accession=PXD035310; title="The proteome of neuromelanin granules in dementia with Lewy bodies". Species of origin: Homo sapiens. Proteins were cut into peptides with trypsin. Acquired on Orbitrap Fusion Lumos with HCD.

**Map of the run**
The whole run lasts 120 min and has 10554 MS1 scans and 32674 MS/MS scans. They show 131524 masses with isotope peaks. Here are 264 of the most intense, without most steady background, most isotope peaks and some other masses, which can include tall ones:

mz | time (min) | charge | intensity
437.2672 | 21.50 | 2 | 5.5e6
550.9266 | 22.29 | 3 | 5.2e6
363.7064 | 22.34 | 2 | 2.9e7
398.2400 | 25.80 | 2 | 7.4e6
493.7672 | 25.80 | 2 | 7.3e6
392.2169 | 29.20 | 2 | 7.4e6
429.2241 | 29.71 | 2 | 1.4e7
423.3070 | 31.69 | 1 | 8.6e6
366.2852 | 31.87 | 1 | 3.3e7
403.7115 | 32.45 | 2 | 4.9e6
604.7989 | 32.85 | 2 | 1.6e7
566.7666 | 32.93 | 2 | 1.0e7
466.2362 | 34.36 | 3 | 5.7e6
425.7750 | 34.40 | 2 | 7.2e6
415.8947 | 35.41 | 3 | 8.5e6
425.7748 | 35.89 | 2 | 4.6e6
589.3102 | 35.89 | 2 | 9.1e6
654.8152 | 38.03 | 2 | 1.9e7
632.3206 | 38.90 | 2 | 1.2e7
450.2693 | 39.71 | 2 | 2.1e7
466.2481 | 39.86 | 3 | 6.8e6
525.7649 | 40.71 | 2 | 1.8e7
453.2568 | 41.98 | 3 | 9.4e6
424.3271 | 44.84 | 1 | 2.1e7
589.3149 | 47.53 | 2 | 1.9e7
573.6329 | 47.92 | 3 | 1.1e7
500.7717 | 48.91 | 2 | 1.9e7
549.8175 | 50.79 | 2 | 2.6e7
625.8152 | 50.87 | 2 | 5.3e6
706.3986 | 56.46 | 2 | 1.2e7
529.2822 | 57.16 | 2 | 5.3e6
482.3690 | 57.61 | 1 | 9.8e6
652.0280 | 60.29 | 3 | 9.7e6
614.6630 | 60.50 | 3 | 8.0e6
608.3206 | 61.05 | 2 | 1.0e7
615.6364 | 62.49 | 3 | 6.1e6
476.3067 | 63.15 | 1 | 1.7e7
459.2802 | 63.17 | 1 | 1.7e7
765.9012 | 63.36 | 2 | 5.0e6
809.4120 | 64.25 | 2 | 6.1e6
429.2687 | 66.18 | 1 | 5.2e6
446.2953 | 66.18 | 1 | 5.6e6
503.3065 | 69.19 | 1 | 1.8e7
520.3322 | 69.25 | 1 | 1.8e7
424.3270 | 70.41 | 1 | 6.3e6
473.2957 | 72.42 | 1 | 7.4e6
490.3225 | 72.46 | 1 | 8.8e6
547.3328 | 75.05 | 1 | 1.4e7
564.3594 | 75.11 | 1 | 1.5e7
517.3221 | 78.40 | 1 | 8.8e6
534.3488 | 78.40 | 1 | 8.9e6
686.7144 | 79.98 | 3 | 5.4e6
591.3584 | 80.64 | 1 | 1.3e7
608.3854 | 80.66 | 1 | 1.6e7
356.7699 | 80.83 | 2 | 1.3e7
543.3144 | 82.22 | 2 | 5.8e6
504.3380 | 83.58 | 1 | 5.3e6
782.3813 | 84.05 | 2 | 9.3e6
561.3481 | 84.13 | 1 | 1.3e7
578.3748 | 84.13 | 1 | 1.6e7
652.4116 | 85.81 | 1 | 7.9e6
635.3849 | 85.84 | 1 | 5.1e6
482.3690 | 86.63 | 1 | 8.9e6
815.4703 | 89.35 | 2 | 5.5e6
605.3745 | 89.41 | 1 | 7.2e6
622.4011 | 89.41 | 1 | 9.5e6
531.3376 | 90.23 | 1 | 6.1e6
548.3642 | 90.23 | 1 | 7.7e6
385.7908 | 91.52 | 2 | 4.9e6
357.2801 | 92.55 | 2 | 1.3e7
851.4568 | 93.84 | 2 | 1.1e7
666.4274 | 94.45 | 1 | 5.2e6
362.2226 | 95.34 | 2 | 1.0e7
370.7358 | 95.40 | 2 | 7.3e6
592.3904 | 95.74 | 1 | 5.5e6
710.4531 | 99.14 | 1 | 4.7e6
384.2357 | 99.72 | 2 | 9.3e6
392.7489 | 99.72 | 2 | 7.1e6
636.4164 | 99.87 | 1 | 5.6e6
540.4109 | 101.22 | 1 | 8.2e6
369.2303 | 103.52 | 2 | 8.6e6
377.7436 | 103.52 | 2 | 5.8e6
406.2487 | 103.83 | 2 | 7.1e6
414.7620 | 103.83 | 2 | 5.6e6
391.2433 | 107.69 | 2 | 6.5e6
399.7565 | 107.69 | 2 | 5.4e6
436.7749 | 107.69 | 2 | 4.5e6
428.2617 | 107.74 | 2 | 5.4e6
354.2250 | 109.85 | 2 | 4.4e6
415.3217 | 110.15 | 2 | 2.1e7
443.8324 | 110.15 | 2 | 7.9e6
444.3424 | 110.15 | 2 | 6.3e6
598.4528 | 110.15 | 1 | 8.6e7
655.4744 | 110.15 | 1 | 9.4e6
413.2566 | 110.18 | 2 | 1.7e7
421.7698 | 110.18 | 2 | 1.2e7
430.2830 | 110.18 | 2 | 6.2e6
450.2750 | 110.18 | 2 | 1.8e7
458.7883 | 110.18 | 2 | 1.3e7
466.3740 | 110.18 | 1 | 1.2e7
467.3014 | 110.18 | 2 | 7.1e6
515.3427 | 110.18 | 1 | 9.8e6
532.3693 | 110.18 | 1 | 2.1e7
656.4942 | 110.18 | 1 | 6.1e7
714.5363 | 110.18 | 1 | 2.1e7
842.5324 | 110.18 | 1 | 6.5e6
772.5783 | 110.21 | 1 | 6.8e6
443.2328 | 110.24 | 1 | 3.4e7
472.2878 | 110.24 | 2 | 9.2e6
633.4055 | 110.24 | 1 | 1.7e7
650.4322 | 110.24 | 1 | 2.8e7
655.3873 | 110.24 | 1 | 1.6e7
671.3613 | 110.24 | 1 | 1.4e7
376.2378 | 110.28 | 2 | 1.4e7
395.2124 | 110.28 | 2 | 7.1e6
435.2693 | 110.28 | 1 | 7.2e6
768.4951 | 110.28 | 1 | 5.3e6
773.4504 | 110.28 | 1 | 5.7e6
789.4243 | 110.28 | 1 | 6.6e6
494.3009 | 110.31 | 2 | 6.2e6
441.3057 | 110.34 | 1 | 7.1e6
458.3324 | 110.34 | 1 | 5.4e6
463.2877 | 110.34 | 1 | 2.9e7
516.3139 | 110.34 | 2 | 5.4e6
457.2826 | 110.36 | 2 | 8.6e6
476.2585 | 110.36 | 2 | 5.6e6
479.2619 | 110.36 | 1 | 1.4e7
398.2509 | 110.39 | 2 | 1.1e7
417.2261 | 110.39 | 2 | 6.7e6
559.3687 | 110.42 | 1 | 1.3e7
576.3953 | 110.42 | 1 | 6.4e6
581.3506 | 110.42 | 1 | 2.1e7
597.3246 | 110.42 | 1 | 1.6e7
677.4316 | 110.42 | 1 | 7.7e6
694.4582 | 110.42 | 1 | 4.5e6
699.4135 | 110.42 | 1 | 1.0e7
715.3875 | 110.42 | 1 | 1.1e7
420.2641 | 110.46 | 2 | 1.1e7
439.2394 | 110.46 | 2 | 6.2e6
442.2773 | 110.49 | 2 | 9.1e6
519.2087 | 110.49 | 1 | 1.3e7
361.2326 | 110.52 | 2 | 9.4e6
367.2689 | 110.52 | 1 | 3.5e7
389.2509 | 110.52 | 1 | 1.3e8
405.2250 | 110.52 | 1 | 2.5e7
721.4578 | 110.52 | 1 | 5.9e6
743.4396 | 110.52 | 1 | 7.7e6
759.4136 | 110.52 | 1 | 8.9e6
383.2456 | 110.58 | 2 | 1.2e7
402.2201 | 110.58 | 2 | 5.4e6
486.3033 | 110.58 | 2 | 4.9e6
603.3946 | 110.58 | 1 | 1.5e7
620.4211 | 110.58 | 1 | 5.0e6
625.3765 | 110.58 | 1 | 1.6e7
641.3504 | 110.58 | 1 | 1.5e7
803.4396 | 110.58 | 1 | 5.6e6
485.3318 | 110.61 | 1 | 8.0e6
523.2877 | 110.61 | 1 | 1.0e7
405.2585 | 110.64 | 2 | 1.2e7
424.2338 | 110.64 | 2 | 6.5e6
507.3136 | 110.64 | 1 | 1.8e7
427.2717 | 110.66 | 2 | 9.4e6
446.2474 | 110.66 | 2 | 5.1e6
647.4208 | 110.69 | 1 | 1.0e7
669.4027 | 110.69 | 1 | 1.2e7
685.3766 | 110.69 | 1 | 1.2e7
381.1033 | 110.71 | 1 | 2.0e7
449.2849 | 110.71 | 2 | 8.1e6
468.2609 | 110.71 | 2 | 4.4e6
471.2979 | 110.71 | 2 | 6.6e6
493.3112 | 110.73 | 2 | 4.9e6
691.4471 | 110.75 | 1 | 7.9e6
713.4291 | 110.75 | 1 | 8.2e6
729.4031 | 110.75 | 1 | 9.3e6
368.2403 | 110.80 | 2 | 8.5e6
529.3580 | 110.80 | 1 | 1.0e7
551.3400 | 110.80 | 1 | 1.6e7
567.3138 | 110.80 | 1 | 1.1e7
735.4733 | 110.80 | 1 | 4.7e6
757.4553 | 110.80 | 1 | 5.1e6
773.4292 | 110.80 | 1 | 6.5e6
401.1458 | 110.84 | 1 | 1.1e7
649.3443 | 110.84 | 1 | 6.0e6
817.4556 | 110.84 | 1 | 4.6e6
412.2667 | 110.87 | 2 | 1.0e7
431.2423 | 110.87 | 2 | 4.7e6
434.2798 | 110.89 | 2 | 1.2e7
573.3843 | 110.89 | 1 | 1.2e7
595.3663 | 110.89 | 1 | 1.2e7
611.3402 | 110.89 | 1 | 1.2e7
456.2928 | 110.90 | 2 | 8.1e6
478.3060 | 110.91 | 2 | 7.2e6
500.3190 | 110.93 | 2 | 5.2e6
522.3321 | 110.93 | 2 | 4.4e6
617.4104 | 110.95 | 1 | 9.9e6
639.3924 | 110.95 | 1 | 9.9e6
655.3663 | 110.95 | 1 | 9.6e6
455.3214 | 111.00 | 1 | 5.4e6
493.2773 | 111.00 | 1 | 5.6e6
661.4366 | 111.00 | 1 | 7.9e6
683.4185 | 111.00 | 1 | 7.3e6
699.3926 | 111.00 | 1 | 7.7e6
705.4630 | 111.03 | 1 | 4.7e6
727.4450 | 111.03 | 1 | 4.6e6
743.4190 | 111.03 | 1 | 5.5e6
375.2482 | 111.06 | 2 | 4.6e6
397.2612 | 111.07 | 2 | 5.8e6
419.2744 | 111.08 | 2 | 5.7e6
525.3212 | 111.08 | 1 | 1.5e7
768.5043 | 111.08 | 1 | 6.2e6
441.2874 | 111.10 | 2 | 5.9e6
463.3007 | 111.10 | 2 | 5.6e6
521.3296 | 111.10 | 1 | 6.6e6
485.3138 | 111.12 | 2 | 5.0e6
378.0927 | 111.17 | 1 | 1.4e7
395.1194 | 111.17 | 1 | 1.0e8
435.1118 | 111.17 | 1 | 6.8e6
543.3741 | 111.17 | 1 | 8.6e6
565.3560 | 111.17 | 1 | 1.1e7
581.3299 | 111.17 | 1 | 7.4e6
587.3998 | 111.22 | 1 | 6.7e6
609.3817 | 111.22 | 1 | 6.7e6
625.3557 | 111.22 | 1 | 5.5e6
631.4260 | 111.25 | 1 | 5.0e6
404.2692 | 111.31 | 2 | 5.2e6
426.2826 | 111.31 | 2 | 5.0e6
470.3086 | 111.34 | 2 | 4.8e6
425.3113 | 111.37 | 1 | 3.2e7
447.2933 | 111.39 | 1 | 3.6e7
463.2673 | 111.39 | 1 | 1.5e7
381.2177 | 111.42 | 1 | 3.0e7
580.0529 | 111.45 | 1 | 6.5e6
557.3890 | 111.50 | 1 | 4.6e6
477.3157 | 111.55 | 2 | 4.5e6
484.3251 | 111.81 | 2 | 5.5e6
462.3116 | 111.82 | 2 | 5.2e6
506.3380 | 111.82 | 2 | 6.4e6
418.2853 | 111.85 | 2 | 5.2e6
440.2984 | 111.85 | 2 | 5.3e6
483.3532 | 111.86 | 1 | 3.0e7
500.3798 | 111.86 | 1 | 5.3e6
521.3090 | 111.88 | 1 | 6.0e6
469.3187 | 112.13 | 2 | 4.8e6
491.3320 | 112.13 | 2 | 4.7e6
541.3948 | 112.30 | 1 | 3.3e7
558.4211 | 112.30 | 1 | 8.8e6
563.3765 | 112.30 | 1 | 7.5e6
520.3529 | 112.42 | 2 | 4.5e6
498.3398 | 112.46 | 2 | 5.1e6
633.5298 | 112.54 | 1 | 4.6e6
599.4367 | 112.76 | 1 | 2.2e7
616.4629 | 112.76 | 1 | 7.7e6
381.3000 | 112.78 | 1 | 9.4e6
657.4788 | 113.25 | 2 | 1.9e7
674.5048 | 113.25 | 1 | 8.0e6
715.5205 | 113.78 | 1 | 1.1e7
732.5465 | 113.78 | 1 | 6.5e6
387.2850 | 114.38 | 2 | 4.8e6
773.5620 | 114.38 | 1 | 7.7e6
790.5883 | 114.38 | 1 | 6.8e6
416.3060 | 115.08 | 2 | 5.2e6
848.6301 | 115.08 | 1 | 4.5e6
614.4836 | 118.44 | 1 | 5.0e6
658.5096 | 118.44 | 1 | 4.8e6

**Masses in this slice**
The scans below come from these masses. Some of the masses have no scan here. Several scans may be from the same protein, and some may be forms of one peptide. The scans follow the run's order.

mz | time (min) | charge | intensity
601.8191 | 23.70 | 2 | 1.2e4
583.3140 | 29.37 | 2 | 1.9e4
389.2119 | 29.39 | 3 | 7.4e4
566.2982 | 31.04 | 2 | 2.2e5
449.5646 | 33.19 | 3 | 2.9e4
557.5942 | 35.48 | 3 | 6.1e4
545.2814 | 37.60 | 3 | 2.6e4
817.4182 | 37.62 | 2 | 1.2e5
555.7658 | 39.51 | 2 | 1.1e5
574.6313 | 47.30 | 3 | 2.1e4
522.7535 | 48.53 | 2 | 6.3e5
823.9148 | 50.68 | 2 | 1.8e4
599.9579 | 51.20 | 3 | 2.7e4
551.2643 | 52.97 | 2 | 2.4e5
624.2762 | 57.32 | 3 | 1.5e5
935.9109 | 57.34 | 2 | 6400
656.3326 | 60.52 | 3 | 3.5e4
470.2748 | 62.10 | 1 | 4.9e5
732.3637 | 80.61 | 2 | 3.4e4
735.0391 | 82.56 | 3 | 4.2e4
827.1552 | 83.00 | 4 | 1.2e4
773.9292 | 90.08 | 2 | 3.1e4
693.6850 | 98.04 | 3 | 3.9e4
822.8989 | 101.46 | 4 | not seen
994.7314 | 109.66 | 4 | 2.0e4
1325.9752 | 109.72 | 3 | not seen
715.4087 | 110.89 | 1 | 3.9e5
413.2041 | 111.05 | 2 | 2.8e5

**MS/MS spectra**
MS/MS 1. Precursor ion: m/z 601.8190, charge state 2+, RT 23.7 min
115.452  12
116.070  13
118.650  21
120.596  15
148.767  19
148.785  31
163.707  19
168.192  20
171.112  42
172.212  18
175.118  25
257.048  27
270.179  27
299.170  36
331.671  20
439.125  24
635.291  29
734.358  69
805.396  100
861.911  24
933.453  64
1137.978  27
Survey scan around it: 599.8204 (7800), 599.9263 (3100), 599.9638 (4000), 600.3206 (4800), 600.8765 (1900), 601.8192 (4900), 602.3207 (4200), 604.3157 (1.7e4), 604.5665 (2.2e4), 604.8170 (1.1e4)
Ion assignments:
175.118  y(1)+
635.291  y(5)+
734.358  y(6)+
805.396  y(7)+
933.453  y(8)+
171.112  b(2)+
270.179  b(3)+
299.170  int AVQ
Putative peptide: VAVQAVQAM[Oxidation]NR [99%]

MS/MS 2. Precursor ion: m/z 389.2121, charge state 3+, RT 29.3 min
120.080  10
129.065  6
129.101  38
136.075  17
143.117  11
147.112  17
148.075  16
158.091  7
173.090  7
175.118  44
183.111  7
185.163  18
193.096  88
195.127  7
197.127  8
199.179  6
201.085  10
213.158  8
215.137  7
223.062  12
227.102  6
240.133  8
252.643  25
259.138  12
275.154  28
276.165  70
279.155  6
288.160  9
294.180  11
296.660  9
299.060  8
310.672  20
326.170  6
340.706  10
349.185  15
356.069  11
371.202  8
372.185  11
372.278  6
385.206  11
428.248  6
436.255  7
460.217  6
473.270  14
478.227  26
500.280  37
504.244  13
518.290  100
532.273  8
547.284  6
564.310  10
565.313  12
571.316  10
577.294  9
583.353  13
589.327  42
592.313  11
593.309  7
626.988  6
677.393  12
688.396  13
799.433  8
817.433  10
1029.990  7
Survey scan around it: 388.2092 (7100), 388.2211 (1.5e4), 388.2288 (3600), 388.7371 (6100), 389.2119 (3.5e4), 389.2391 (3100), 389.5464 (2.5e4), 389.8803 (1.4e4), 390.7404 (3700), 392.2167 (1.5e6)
Ion assignments:
175.118  y(1)+
276.165  y(2)+
195.127  y(3)++
518.290  y(4)+
589.327  y(5)+
688.396  y(6)+
817.433  y(7)+
473.270  y(8)++
349.185  b(2)+
478.227  b(3)+
577.294  b(4)+
158.091  y(1)-NH3+
259.138  y(2)-NH3+
500.280  y(4)-H2O+
571.316  y(5)-H2O+
799.433  y(7)-H2O+
460.217  b(3)-H2O+
193.096  a(1)+
173.090  int AE-CO
197.127  int LT-H2O
201.085  int AE
215.137  int LT
428.248  int KEVA
136.075  immonium Y
Putative peptide: [Carbamidomethyl]-YKEVAELTR [90%]

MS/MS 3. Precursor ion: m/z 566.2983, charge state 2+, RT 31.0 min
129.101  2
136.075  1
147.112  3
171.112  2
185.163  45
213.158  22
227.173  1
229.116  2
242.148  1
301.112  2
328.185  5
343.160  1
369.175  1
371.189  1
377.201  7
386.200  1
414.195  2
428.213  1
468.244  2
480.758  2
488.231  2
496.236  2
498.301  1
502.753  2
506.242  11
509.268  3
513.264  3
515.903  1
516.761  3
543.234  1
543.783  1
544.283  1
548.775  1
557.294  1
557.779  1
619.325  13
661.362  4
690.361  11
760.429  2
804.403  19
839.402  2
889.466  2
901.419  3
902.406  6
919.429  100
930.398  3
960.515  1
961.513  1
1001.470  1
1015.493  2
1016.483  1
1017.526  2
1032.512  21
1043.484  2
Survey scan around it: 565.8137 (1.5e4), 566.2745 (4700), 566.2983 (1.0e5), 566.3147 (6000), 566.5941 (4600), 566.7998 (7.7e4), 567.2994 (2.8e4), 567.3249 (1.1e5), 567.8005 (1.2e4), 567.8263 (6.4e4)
Ion assignments:
147.112  y(1)+
377.201  y(3)+
506.242  y(4)+
619.325  y(5)+
690.361  y(6)+
804.403  y(7)+
919.429  y(8)+
1032.512  y(9)+
516.761  y(9)++
213.158  b(2)+
328.185  b(3)+
513.264  b(5)+
129.101  y(1)-H2O+
488.231  y(4)-H2O+
901.419  y(8)-H2O+
902.406  y(8)-NH3+
1015.493  y(9)-NH3+
496.236  b(5)-NH3+
839.402  b(8)-NH3+
185.163  a(2)+
557.294  p-H2O++
557.779  p-NH3++
229.116  int LD
301.112  int DNA
343.160  int LDN
414.195  int LDNA
428.213  int NAIE
Putative peptide: VLDNAIETEK [99%]
Probable co-eluting peptide: LGAEVYHTLK, 2+, precursor 565.81. Ions: b(2)+ 171.112, b(3)+ 242.148, b(4)+ 371.189, y(4)+ 498.301, y(5)+ 661.362, y(6)+ 760.429, y(7)+ 889.466, y(9)+ 1017.526

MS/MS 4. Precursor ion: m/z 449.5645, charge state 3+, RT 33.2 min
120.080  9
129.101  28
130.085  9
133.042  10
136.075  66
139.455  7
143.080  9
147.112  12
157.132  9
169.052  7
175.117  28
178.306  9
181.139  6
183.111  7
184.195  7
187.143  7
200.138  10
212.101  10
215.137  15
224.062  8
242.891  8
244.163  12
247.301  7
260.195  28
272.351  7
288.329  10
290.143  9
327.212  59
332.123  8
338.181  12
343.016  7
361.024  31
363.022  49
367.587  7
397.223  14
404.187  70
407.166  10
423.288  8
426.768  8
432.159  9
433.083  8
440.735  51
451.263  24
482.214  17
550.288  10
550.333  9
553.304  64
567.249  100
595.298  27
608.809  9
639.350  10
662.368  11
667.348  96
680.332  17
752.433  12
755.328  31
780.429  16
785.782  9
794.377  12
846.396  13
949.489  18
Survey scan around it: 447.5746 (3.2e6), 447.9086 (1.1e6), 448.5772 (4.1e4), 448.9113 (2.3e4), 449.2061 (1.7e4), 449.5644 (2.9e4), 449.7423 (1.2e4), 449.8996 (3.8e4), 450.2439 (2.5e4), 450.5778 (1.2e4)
Ion assignments:
175.117  y(1)+
290.143  y(2)+
404.187  y(3)+
567.249  y(4)+
680.332  y(5)+
794.377  y(6)+
327.212  b(2)+
553.304  b(4)+
667.348  b(5)+
780.429  b(6)+
639.350  a(5)+
752.433  a(6)+
136.075  immonium Y
Putative peptide: [Carbamidomethyl]-RLPENLYNDR [70%] / another sequence or form [30%]

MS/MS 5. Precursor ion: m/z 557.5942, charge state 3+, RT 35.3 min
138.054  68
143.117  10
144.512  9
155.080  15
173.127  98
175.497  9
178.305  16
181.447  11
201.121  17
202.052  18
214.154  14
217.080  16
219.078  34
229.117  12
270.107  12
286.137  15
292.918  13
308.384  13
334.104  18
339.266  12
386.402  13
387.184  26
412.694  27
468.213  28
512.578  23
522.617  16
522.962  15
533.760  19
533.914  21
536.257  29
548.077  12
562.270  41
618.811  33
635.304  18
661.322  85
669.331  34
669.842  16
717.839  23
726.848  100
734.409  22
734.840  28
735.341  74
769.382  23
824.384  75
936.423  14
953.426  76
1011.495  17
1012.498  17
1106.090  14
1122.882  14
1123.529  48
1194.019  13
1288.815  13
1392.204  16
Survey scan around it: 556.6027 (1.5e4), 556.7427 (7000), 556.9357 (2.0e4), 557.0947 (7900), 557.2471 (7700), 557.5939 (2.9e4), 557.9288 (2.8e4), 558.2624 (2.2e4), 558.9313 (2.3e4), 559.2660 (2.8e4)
Ion assignments:
661.322  y(5)+
824.384  y(6)+
412.694  y(6)++
953.426  y(7)+
533.760  y(8)++
1123.529  y(9)+
562.270  y(9)++
618.811  y(10)++
669.331  y(11)++
726.848  y(12)++
533.914  y(13)+++
219.078  b(2)+
334.104  b(3)+
468.213  y(7)-H2O++
717.839  y(12)-H2O++
155.080  b(2)-CH4SO+
270.107  b(3)-CH4SO+
536.257  p-CH4SO+++
217.080  int DT
387.184  int DTLG
Putative peptide: AM[Oxidation]DTLGIEYGDK[Carbamidomethyl]ER [30%] / AM[Oxidation]DTLGIEYGD[Carbamidomethyl]KER [25%] / AM[Oxidation]DTLGIEYGDKE[Carbamidomethyl]R [20%] / another sequence or form [25%]
The fragments leave the site open.

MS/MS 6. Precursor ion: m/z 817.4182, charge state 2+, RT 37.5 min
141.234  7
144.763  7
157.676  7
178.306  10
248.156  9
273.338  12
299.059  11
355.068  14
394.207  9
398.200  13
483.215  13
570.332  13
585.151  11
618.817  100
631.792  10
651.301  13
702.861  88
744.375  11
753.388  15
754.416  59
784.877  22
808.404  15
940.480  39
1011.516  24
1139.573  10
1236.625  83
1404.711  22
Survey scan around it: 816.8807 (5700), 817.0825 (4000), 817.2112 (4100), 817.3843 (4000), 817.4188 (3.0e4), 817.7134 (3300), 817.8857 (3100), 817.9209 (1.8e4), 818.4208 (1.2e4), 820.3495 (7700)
Ion assignments:
570.332  y(6)+
754.416  y(8)+
940.480  y(10)+
1011.516  y(11)+
1139.573  y(12)+
1236.625  y(13)+
618.817  y(13)++
1404.711  y(15)+
702.861  y(15)++
753.388  y(16)++
398.200  b(5)+
744.375  y(16)-H2O++
808.404  p-H2O++
394.207  int PAPQ
483.215  int PQAGE
Putative peptide: GATPAPQAGEPSPGLGAR [90%]

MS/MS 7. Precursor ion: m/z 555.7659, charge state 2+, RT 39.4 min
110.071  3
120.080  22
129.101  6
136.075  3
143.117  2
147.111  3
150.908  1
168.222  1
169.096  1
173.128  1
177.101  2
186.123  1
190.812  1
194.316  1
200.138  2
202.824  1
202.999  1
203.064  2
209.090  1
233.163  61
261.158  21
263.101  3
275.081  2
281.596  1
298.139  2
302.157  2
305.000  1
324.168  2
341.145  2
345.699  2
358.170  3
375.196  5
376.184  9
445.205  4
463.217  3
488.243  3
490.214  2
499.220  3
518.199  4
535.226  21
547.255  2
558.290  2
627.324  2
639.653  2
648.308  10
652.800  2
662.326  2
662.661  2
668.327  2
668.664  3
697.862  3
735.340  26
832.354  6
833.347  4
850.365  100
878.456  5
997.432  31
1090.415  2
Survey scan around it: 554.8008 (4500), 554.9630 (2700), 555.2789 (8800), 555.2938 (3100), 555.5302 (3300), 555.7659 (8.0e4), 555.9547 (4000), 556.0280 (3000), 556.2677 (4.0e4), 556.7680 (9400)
Ion assignments:
147.111  y(1)+
375.196  y(3)+
535.226  y(4)+
648.308  y(5)+
735.340  y(6)+
997.432  y(8)+
499.220  y(8)++
261.158  b(2)+
376.184  b(3)+
463.217  b(4)+
850.365  b(7)+
129.101  y(1)-H2O+
518.199  y(4)-NH3+
490.214  y(8)-H2O++
358.170  b(3)-H2O+
445.205  b(4)-H2O+
558.290  b(5)-H2O+
832.354  b(7)-H2O+
833.347  b(7)-NH3+
233.163  a(2)+
203.064  int DS
263.101  int FD
275.081  int C[Carbamidomethyl]N
120.080  immonium F
Putative peptide: LFDSIC[Carbamidomethyl]NNK [99%]

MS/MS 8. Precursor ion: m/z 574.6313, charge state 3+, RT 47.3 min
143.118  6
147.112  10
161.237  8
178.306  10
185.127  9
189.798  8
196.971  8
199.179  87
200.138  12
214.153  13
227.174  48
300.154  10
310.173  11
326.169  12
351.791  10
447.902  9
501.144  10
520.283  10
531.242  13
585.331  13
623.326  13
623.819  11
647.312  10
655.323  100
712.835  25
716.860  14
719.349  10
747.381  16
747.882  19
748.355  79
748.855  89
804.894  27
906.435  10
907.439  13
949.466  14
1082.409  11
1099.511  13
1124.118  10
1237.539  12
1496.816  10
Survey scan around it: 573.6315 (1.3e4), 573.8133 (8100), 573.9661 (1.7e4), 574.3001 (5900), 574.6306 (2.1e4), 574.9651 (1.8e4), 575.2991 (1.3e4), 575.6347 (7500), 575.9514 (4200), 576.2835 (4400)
Ion assignments:
147.112  y(1)+
310.173  y(2)+
1099.511  y(9)+
655.323  y(11)++
712.835  y(12)++
748.355  y(13)++
804.894  y(14)++
227.174  b(2)+
623.326  y(11)-CH4SO++
199.179  a(2)+
185.127  int LA
200.138  int KA
300.154  int LAD
326.169  int DPL
748.855  y(13)++ isotope
Putative peptide: ILADPLDQM[Oxidation]KAEAYK [99%]

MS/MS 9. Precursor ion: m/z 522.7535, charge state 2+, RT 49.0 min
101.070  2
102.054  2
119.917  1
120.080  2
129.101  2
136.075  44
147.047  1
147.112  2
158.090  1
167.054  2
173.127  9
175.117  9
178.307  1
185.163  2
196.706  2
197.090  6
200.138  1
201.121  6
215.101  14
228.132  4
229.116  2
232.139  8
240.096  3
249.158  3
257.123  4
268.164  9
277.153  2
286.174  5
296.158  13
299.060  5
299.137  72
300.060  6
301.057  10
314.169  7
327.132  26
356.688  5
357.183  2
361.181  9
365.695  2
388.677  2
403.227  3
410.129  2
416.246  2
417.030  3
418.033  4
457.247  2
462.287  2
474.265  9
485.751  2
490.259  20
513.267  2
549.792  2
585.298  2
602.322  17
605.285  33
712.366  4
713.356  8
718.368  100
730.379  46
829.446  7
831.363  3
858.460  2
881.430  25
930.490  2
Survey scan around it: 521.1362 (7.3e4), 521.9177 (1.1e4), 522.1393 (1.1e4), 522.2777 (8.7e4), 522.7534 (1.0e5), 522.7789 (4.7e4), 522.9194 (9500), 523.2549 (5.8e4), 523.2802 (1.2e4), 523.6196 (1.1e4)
Ion assignments:
175.117  y(1)+
403.227  y(3)+
490.259  y(4)+
605.285  y(5)+
718.368  y(6)+
881.430  y(7)+
327.132  b(2)+
158.090  y(1)-NH3+
299.137  a(2)+
173.127  int SL-CO
201.121  int SL
229.116  int LD
249.158  int YL-CO
277.153  int YL
136.075  immonium Y
Putative peptide: YYLDSLDR [99%]

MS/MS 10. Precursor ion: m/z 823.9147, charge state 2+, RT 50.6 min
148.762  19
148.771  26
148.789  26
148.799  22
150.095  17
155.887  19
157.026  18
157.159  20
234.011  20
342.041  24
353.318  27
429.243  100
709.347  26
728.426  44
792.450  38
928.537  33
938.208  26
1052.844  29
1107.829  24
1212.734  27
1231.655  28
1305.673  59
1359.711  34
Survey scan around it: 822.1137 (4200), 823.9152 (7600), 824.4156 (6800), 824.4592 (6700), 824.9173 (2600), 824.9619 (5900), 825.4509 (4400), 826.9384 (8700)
Ion assignments:
429.243  y(4)+
728.426  y(7)+
928.537  y(9)+
1231.655  y(12)+
1359.711  y(14)+
Putative peptide: ASEGASSESLLSVPGQK [90%]

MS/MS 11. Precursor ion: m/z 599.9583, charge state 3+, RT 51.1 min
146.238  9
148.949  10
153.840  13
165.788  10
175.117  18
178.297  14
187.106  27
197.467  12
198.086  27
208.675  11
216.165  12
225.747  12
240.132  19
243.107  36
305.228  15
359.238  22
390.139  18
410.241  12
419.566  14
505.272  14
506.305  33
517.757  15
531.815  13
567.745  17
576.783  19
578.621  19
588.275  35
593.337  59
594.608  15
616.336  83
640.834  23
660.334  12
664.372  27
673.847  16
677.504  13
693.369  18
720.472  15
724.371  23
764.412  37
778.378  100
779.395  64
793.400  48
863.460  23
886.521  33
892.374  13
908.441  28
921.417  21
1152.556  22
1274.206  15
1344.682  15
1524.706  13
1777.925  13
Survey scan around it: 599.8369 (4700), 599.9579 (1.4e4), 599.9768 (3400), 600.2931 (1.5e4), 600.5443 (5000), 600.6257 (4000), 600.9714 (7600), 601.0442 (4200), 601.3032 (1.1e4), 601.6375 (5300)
Ion assignments:
175.117  y(1)+
359.238  y(3)+
506.305  y(4)+
593.337  y(5)+
664.372  y(6)+
779.395  y(7)+
908.441  y(8)+
1152.556  y(10)+
576.783  y(10)++
640.834  y(11)++
778.378  y(13)++
243.107  b(2)+
390.139  b(3)+
567.745  b(9)++
578.621  p-CH4SO+++
Putative peptide: [Carbamidomethyl]-GQM[Oxidation]QKPFEDASFALR [70%] / another sequence or form [30%]

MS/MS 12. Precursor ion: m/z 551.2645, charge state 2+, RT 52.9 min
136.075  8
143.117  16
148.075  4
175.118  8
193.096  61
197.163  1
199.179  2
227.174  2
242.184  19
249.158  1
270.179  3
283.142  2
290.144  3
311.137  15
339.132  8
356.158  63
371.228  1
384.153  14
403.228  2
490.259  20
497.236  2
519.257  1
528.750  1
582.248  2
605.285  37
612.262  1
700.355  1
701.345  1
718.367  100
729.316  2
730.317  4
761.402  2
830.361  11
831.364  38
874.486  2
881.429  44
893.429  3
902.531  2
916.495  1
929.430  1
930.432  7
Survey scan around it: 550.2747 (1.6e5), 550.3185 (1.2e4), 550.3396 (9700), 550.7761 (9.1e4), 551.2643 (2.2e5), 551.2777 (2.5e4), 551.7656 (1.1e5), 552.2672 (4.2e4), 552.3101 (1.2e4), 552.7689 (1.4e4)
Relative to scan 9, this peptide measures about 57.02 Da heavier. The peaks in common include that scan's y(1)+, y(3)+, y(4)+, y(5)+, y(6)+ and y(7)+. Shifted by that mass: that scan's b(2)+ to 384.153.
Ion assignments:
175.118  y(1)+
290.144  y(2)+
403.228  y(3)+
490.259  y(4)+
605.285  y(5)+
718.367  y(6)+
881.429  y(7)+
384.153  b(2)+
497.236  b(3)+
612.262  b(4)+
700.355  y(6)-H2O+
701.345  y(6)-NH3+
193.096  a(1)+
356.158  a(2)+
136.075  immonium Y
Putative peptide: [Carbamidomethyl]-YYLDSLDR [80%] / another sequence or form [20%]

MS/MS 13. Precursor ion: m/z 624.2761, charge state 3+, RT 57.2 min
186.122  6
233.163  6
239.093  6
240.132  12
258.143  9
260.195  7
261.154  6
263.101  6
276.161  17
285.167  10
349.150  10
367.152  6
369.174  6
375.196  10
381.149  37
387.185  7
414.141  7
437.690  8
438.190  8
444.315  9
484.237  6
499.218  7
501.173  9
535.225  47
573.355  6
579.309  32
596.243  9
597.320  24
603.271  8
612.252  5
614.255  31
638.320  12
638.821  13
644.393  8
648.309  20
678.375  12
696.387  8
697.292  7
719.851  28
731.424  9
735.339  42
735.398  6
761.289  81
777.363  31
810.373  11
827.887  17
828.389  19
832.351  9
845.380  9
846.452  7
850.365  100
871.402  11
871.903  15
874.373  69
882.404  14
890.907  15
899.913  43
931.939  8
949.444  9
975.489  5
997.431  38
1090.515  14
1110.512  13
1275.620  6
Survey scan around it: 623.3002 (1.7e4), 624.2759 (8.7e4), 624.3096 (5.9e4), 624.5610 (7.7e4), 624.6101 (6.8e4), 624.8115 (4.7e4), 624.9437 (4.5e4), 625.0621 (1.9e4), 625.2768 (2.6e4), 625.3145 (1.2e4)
Relative to scan 7, this peptide measures about 760.29 Da heavier. Recurring here: that scan's y(3)+, y(4)+, y(5)+, y(6)+, y(8)+ and y(8)++.
Ion assignments:
261.154  y(2)+
375.196  y(3)+
535.225  y(4)+
648.309  y(5)+
735.339  y(6)+
850.365  y(7)+
997.431  y(8)+
499.218  y(8)++
1110.512  y(9)+
414.141  b(3)+
501.173  b(4)+
614.255  b(5)+
761.289  b(6)+
381.149  b(6)++
874.373  b(7)+
437.690  b(7)++
612.252  b(10)++
832.351  y(7)-H2O+
596.243  b(5)-H2O+
697.292  b(6)-CH4SO+
810.373  b(7)-CH4SO+
263.101  int FD
438.190  b(7)++ isotope
Putative peptide: M[Oxidation]HESLM[Oxidation]LFDSIC[Carbamidomethyl]NNK [99%]
Probable co-eluting peptide: EKEPIVGSTDYGKDEDSAEALLK, 4+, precursor 624.31. Ions: b(2)+ 258.143, y(2)+ 260.195, b(3)+ 387.185, y(4)+ 444.315, b(4)+ 484.237, y(5)+ 573.355, b(5)+ 597.320, y(6)+ 644.393, b(6)+ 696.387, y(7)+ 731.424, y(8)+ 846.452, y(9)+ 975.489, y(10)+ 1090.515

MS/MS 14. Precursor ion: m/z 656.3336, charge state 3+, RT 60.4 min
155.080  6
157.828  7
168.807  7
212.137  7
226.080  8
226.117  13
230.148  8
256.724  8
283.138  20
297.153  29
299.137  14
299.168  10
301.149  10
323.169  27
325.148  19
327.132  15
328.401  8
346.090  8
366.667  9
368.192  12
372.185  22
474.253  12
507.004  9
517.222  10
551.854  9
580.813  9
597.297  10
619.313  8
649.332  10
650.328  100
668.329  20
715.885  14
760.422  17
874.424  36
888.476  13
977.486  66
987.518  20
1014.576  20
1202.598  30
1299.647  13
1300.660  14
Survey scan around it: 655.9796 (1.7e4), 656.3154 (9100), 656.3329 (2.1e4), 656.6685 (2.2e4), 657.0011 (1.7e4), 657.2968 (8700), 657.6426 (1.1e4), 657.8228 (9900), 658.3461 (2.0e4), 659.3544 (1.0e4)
Ion assignments:
977.486  y(8)+
1202.598  y(10)+
1299.647  y(11)+
650.328  y(11)++
301.149  b(3)+
372.185  b(4)+
597.297  b(7)+
668.329  b(8)+
230.148  y(2)-H2O+
283.138  b(3)-H2O+
226.117  int PQ
297.153  int APAG
323.169  int PPQ
1300.660  y(11)+ isotope
Putative peptide: [Carbamidomethyl]-ATAAPAGAPPQPQDLEFTK [25%] / another sequence or form [75%]

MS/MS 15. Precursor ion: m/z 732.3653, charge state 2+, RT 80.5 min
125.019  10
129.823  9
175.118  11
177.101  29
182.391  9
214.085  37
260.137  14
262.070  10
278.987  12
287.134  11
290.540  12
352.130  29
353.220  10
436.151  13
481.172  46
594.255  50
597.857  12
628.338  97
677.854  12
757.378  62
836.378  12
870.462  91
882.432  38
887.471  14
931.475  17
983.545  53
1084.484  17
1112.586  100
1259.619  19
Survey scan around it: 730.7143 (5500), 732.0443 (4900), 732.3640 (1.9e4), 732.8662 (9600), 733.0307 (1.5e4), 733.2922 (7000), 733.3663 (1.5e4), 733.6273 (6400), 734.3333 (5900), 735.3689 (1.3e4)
Ion assignments:
175.118  y(1)+
628.338  y(5)+
757.378  y(6)+
870.462  y(7)+
983.545  y(8)+
1112.586  y(9)+
1259.619  y(10)+
352.130  b(2)+
481.172  b(3)+
594.255  b(4)+
836.378  b(6)+
287.134  y(2)-NH3+
177.101  a(1)+
Putative peptide: [Carbamidomethyl]-FM[Oxidation]ELLEPLNER [90%]

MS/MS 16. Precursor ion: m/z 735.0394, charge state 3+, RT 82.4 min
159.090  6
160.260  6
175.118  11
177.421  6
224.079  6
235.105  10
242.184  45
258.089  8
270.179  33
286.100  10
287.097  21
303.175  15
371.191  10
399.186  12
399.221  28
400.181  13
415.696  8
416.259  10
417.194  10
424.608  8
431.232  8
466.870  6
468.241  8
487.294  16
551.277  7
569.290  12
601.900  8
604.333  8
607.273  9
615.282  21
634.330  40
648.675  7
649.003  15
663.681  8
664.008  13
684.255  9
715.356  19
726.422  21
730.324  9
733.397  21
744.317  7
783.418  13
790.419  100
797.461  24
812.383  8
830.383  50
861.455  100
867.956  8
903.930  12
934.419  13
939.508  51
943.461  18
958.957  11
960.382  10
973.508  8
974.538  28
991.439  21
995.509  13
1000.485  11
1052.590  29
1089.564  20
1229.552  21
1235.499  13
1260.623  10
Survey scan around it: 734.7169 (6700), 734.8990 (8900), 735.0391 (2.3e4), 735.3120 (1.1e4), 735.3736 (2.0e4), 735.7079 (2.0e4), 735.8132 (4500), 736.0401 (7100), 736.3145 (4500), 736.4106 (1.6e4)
Ion assignments:
175.118  y(1)+
303.175  y(2)+
416.259  y(3)+
487.294  y(4)+
634.330  y(5)+
733.397  y(6)+
790.419  y(7)+
861.455  y(8)+
431.232  y(8)++
974.538  y(9)+
1089.564  y(10)+
1260.623  y(12)+
270.179  b(2)+
399.221  b(3)+
715.356  b(6)+
830.383  b(7)+
943.461  b(8)+
1000.485  b(9)+
1229.552  b(11)+
726.422  y(7)-CH4SO+
797.461  y(8)-CH4SO+
468.241  b(4)-H2O+
569.290  b(5)-H2O+
242.184  a(2)+
287.097  int GND
400.181  int DLGN
Putative peptide: [Carbamidomethyl]-VIESTQDLGNDLAGVM[Oxidation]ALQR [65%] / another sequence or form [35%]

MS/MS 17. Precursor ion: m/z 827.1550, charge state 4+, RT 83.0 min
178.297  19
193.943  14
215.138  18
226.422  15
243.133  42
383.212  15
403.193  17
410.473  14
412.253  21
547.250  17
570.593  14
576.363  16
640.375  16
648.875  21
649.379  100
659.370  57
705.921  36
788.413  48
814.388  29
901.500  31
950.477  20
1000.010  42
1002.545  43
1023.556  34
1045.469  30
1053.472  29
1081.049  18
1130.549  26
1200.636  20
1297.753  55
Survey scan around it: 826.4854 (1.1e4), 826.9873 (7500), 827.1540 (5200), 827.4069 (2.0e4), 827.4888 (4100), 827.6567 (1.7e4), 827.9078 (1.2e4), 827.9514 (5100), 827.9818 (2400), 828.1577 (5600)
Ion assignments:
659.370  y(7)+
788.413  y(8)+
901.500  y(9)+
1002.545  y(10)+
1200.636  y(12)+
1081.049  y(20)++
547.250  b(5)+
1053.472  b(18)++
Putative peptide: QAEAFLNNQEYVLAHTEM[Oxidation]PTTLEGAEAAIK [60%] / another sequence or form [40%]

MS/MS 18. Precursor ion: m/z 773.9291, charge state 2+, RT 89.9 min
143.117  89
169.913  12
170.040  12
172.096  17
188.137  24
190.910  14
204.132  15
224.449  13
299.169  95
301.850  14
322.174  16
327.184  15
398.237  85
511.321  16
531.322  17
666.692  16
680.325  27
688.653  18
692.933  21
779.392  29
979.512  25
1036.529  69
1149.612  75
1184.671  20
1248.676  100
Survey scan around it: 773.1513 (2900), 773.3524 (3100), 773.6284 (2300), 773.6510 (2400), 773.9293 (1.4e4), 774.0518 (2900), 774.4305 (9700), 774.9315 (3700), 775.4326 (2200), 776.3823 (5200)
Ion assignments:
204.132  y(2)+
680.325  y(6)+
779.392  y(7)+
979.512  y(9)+
1036.529  y(10)+
1149.612  y(11)+
1248.676  y(12)+
299.169  b(2)+
398.237  b(3)+
511.321  b(4)+
143.117  a(1)+
Putative peptide: [Carbamidomethyl]-IQVLGSLVSLEM[Oxidation]GK [70%] / another sequence or form [30%]

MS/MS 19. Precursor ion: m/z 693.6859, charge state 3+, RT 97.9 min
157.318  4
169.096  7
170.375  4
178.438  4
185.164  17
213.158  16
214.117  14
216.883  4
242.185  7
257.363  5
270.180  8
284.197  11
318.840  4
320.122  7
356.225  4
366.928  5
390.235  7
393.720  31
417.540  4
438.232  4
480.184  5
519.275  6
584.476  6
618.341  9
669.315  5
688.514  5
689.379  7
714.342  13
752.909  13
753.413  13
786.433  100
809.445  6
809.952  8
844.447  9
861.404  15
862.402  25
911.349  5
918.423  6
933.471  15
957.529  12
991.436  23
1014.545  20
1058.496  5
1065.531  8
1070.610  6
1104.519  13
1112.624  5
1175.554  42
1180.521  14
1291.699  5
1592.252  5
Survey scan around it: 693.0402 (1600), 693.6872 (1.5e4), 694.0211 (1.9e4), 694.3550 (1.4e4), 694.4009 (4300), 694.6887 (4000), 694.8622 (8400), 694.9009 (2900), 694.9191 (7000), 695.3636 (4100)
Ion assignments:
390.235  y(4)+
519.275  y(5)+
618.341  y(6)+
689.379  y(7)+
786.433  y(8)+
393.720  y(8)++
1014.545  y(10)+
270.180  b(2)+
714.342  b(6)+
861.404  b(7)+
918.423  b(8)+
1180.521  b(10)+
242.185  a(2)+
169.096  int PA
320.122  int GFD
Putative peptide: [Carbamidomethyl]-LVSQDNFGFDLPAVEAATK [70%] / another sequence or form [30%]

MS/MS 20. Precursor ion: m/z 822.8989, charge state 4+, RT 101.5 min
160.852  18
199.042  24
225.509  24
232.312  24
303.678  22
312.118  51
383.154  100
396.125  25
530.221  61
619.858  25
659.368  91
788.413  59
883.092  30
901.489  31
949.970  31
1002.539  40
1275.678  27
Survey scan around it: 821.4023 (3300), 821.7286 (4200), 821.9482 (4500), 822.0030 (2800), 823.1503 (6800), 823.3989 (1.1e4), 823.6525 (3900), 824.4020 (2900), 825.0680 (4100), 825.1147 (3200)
Ion assignments:
659.368  y(7)+
788.413  y(8)+
901.489  y(9)+
1002.539  y(10)+
949.970  y(18)++
312.118  b(3)+
383.154  b(4)+
530.221  b(5)+
Putative peptide: [Gln->pyro-Glu]-QAEAFLNNQEYVLAHTEM[Oxidation]PTTLEGAEAAIK [90%]

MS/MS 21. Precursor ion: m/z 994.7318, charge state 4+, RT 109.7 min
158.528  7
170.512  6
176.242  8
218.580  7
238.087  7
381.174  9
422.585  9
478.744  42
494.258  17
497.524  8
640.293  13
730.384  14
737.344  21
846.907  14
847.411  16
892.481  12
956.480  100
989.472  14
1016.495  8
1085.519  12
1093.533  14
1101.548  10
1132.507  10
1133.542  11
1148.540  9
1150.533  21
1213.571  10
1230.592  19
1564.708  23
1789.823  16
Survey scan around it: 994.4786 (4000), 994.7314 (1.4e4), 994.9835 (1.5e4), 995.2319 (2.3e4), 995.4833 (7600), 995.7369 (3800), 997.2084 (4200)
Ion assignments:
730.384  y(6)+
956.480  y(8)+
478.744  y(8)++
1085.519  y(9)+
846.907  y(16)++
1016.495  y(19)++
1093.533  y(21)++
1150.533  b(11)+
1564.708  b(15)+
1789.823  b(17)+
892.481  y(8)-CH4SO+
1132.507  b(11)-H2O+
381.174  int PGPE
494.258  int PGPEL
640.293  int PSTEPQ
847.411  y(16)++ isotope
Putative peptide: GLAEPGSFLDYPSTEPQPGPELPPGDGALEPETPM[Oxidation]LPR at M+1 [50%] / another sequence or form [50%]

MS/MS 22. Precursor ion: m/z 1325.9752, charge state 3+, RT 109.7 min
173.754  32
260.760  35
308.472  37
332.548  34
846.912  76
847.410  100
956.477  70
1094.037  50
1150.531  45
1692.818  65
Ion assignments:
956.477  y(8)+
1692.818  y(16)+
846.912  y(16)++
1150.531  b(11)+
847.410  y(16)++ isotope
Putative peptide: GLAEPGSFLDYPSTEPQPGPELPPGDGALEPETPM[Oxidation]LPR at M+1 [40%] / GLAEPGSFLDYPSTEPQPGPELPPGDGALEP[Oxidation]ETPMLPR at M+1 [5%] / another sequence or form [55%]
The fragments leave the site open.

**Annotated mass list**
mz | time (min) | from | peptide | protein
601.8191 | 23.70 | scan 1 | VAVQAVQAM[Oxidation]NR | GUK1
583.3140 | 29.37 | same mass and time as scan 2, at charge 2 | [Carbamidomethyl]-YKEVAELTR | SPTBN1
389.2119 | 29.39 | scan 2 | [Carbamidomethyl]-YKEVAELTR | SPTBN1
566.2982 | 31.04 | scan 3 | VLDNAIETEK | SPTBN1
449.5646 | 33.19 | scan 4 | [Carbamidomethyl]-RLPENLYNDR (uncertain) | UQCRB, if the peptide is right
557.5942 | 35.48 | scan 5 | AM[Oxidation]DTLGIEYGDK[Carbamidomethyl]ER (only a guess) | GNAO1, if the peptide is right
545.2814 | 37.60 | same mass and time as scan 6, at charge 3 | GATPAPQAGEPSPGLGAR | RTN1
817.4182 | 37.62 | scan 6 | GATPAPQAGEPSPGLGAR | RTN1
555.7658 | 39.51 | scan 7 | LFDSIC[Carbamidomethyl]NNK | GNAO1 (or a close relative)
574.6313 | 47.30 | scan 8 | ILADPLDQM[Oxidation]KAEAYK | RTN1
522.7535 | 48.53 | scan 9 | YYLDSLDR | GNAO1
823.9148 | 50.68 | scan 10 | ASEGASSESLLSVPGQK | DMXL2
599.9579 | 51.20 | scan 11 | [Carbamidomethyl]-GQM[Oxidation]QKPFEDASFALR (uncertain) | PIN1, if the peptide is right
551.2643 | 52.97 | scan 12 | [Carbamidomethyl]-YYLDSLDR (uncertain) | GNAO1, if the peptide is right
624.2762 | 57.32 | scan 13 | M[Oxidation]HESLM[Oxidation]LFDSIC[Carbamidomethyl]NNK | GNAO1
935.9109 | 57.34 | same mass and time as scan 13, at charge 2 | M[Oxidation]HESLM[Oxidation]LFDSIC[Carbamidomethyl]NNK | GNAO1
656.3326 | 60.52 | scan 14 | [Carbamidomethyl]-ATAAPAGAPPQPQDLEFTK (only a guess) | UQCRC2, if the peptide is right
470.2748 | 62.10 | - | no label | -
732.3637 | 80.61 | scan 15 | [Carbamidomethyl]-FM[Oxidation]ELLEPLNER | SPTBN1
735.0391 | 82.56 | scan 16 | [Carbamidomethyl]-VIESTQDLGNDLAGVM[Oxidation]ALQR (uncertain) | SPTBN1, if the peptide is right
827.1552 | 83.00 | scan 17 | QAEAFLNNQEYVLAHTEM[Oxidation]PTTLEGAEAAIK (uncertain) | SPTBN1, if the peptide is right
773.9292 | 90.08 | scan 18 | [Carbamidomethyl]-IQVLGSLVSLEM[Oxidation]GK (uncertain) | ALDH7A1, if the peptide is right
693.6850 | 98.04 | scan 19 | [Carbamidomethyl]-LVSQDNFGFDLPAVEAATK (uncertain) | SPTBN1, if the peptide is right
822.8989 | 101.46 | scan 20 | [Gln->pyro-Glu]-QAEAFLNNQEYVLAHTEM[Oxidation]PTTLEGAEAAIK | SPTBN1
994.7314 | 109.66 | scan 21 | GLAEPGSFLDYPSTEPQPGPELPPGDGALEPETPM[Oxidation]LPR at M+1 (uncertain) | RTN1, if the peptide is right
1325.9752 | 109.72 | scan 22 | GLAEPGSFLDYPSTEPQPGPELPPGDGALEPETPM[Oxidation]LPR at M+1 (only a guess) | RTN1, if the peptide is right
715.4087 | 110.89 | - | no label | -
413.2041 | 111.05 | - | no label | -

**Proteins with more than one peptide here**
- Scans 2, 3, 15 and 20: 4 peptides of Spectrin beta chain, non-erythrocytic 1 (SPTBN1, Q01082). These scans cover residues 293-302, 831-839, 1180-1209 and 1467-1477 of its 2364 residues. Scans 16, 17 and 19 may belong here too.
- Scans 6 and 8: 2 peptides of Reticulon-1 (RTN1, Q16799). These scans cover residues 37-54 and 181-195 of its 776 residues. Scans 21 and 22 may belong here too.
- Scans 7, 9 and 13: 3 peptides of Guanine nucleotide-binding protein G(o) subunit alpha (GNAO1, P09471). These scans cover residues 155-162 and 244-258 of its 354 residues. 1 of the peptides could also come from a close relative. Scans 5 and 12 may belong here too.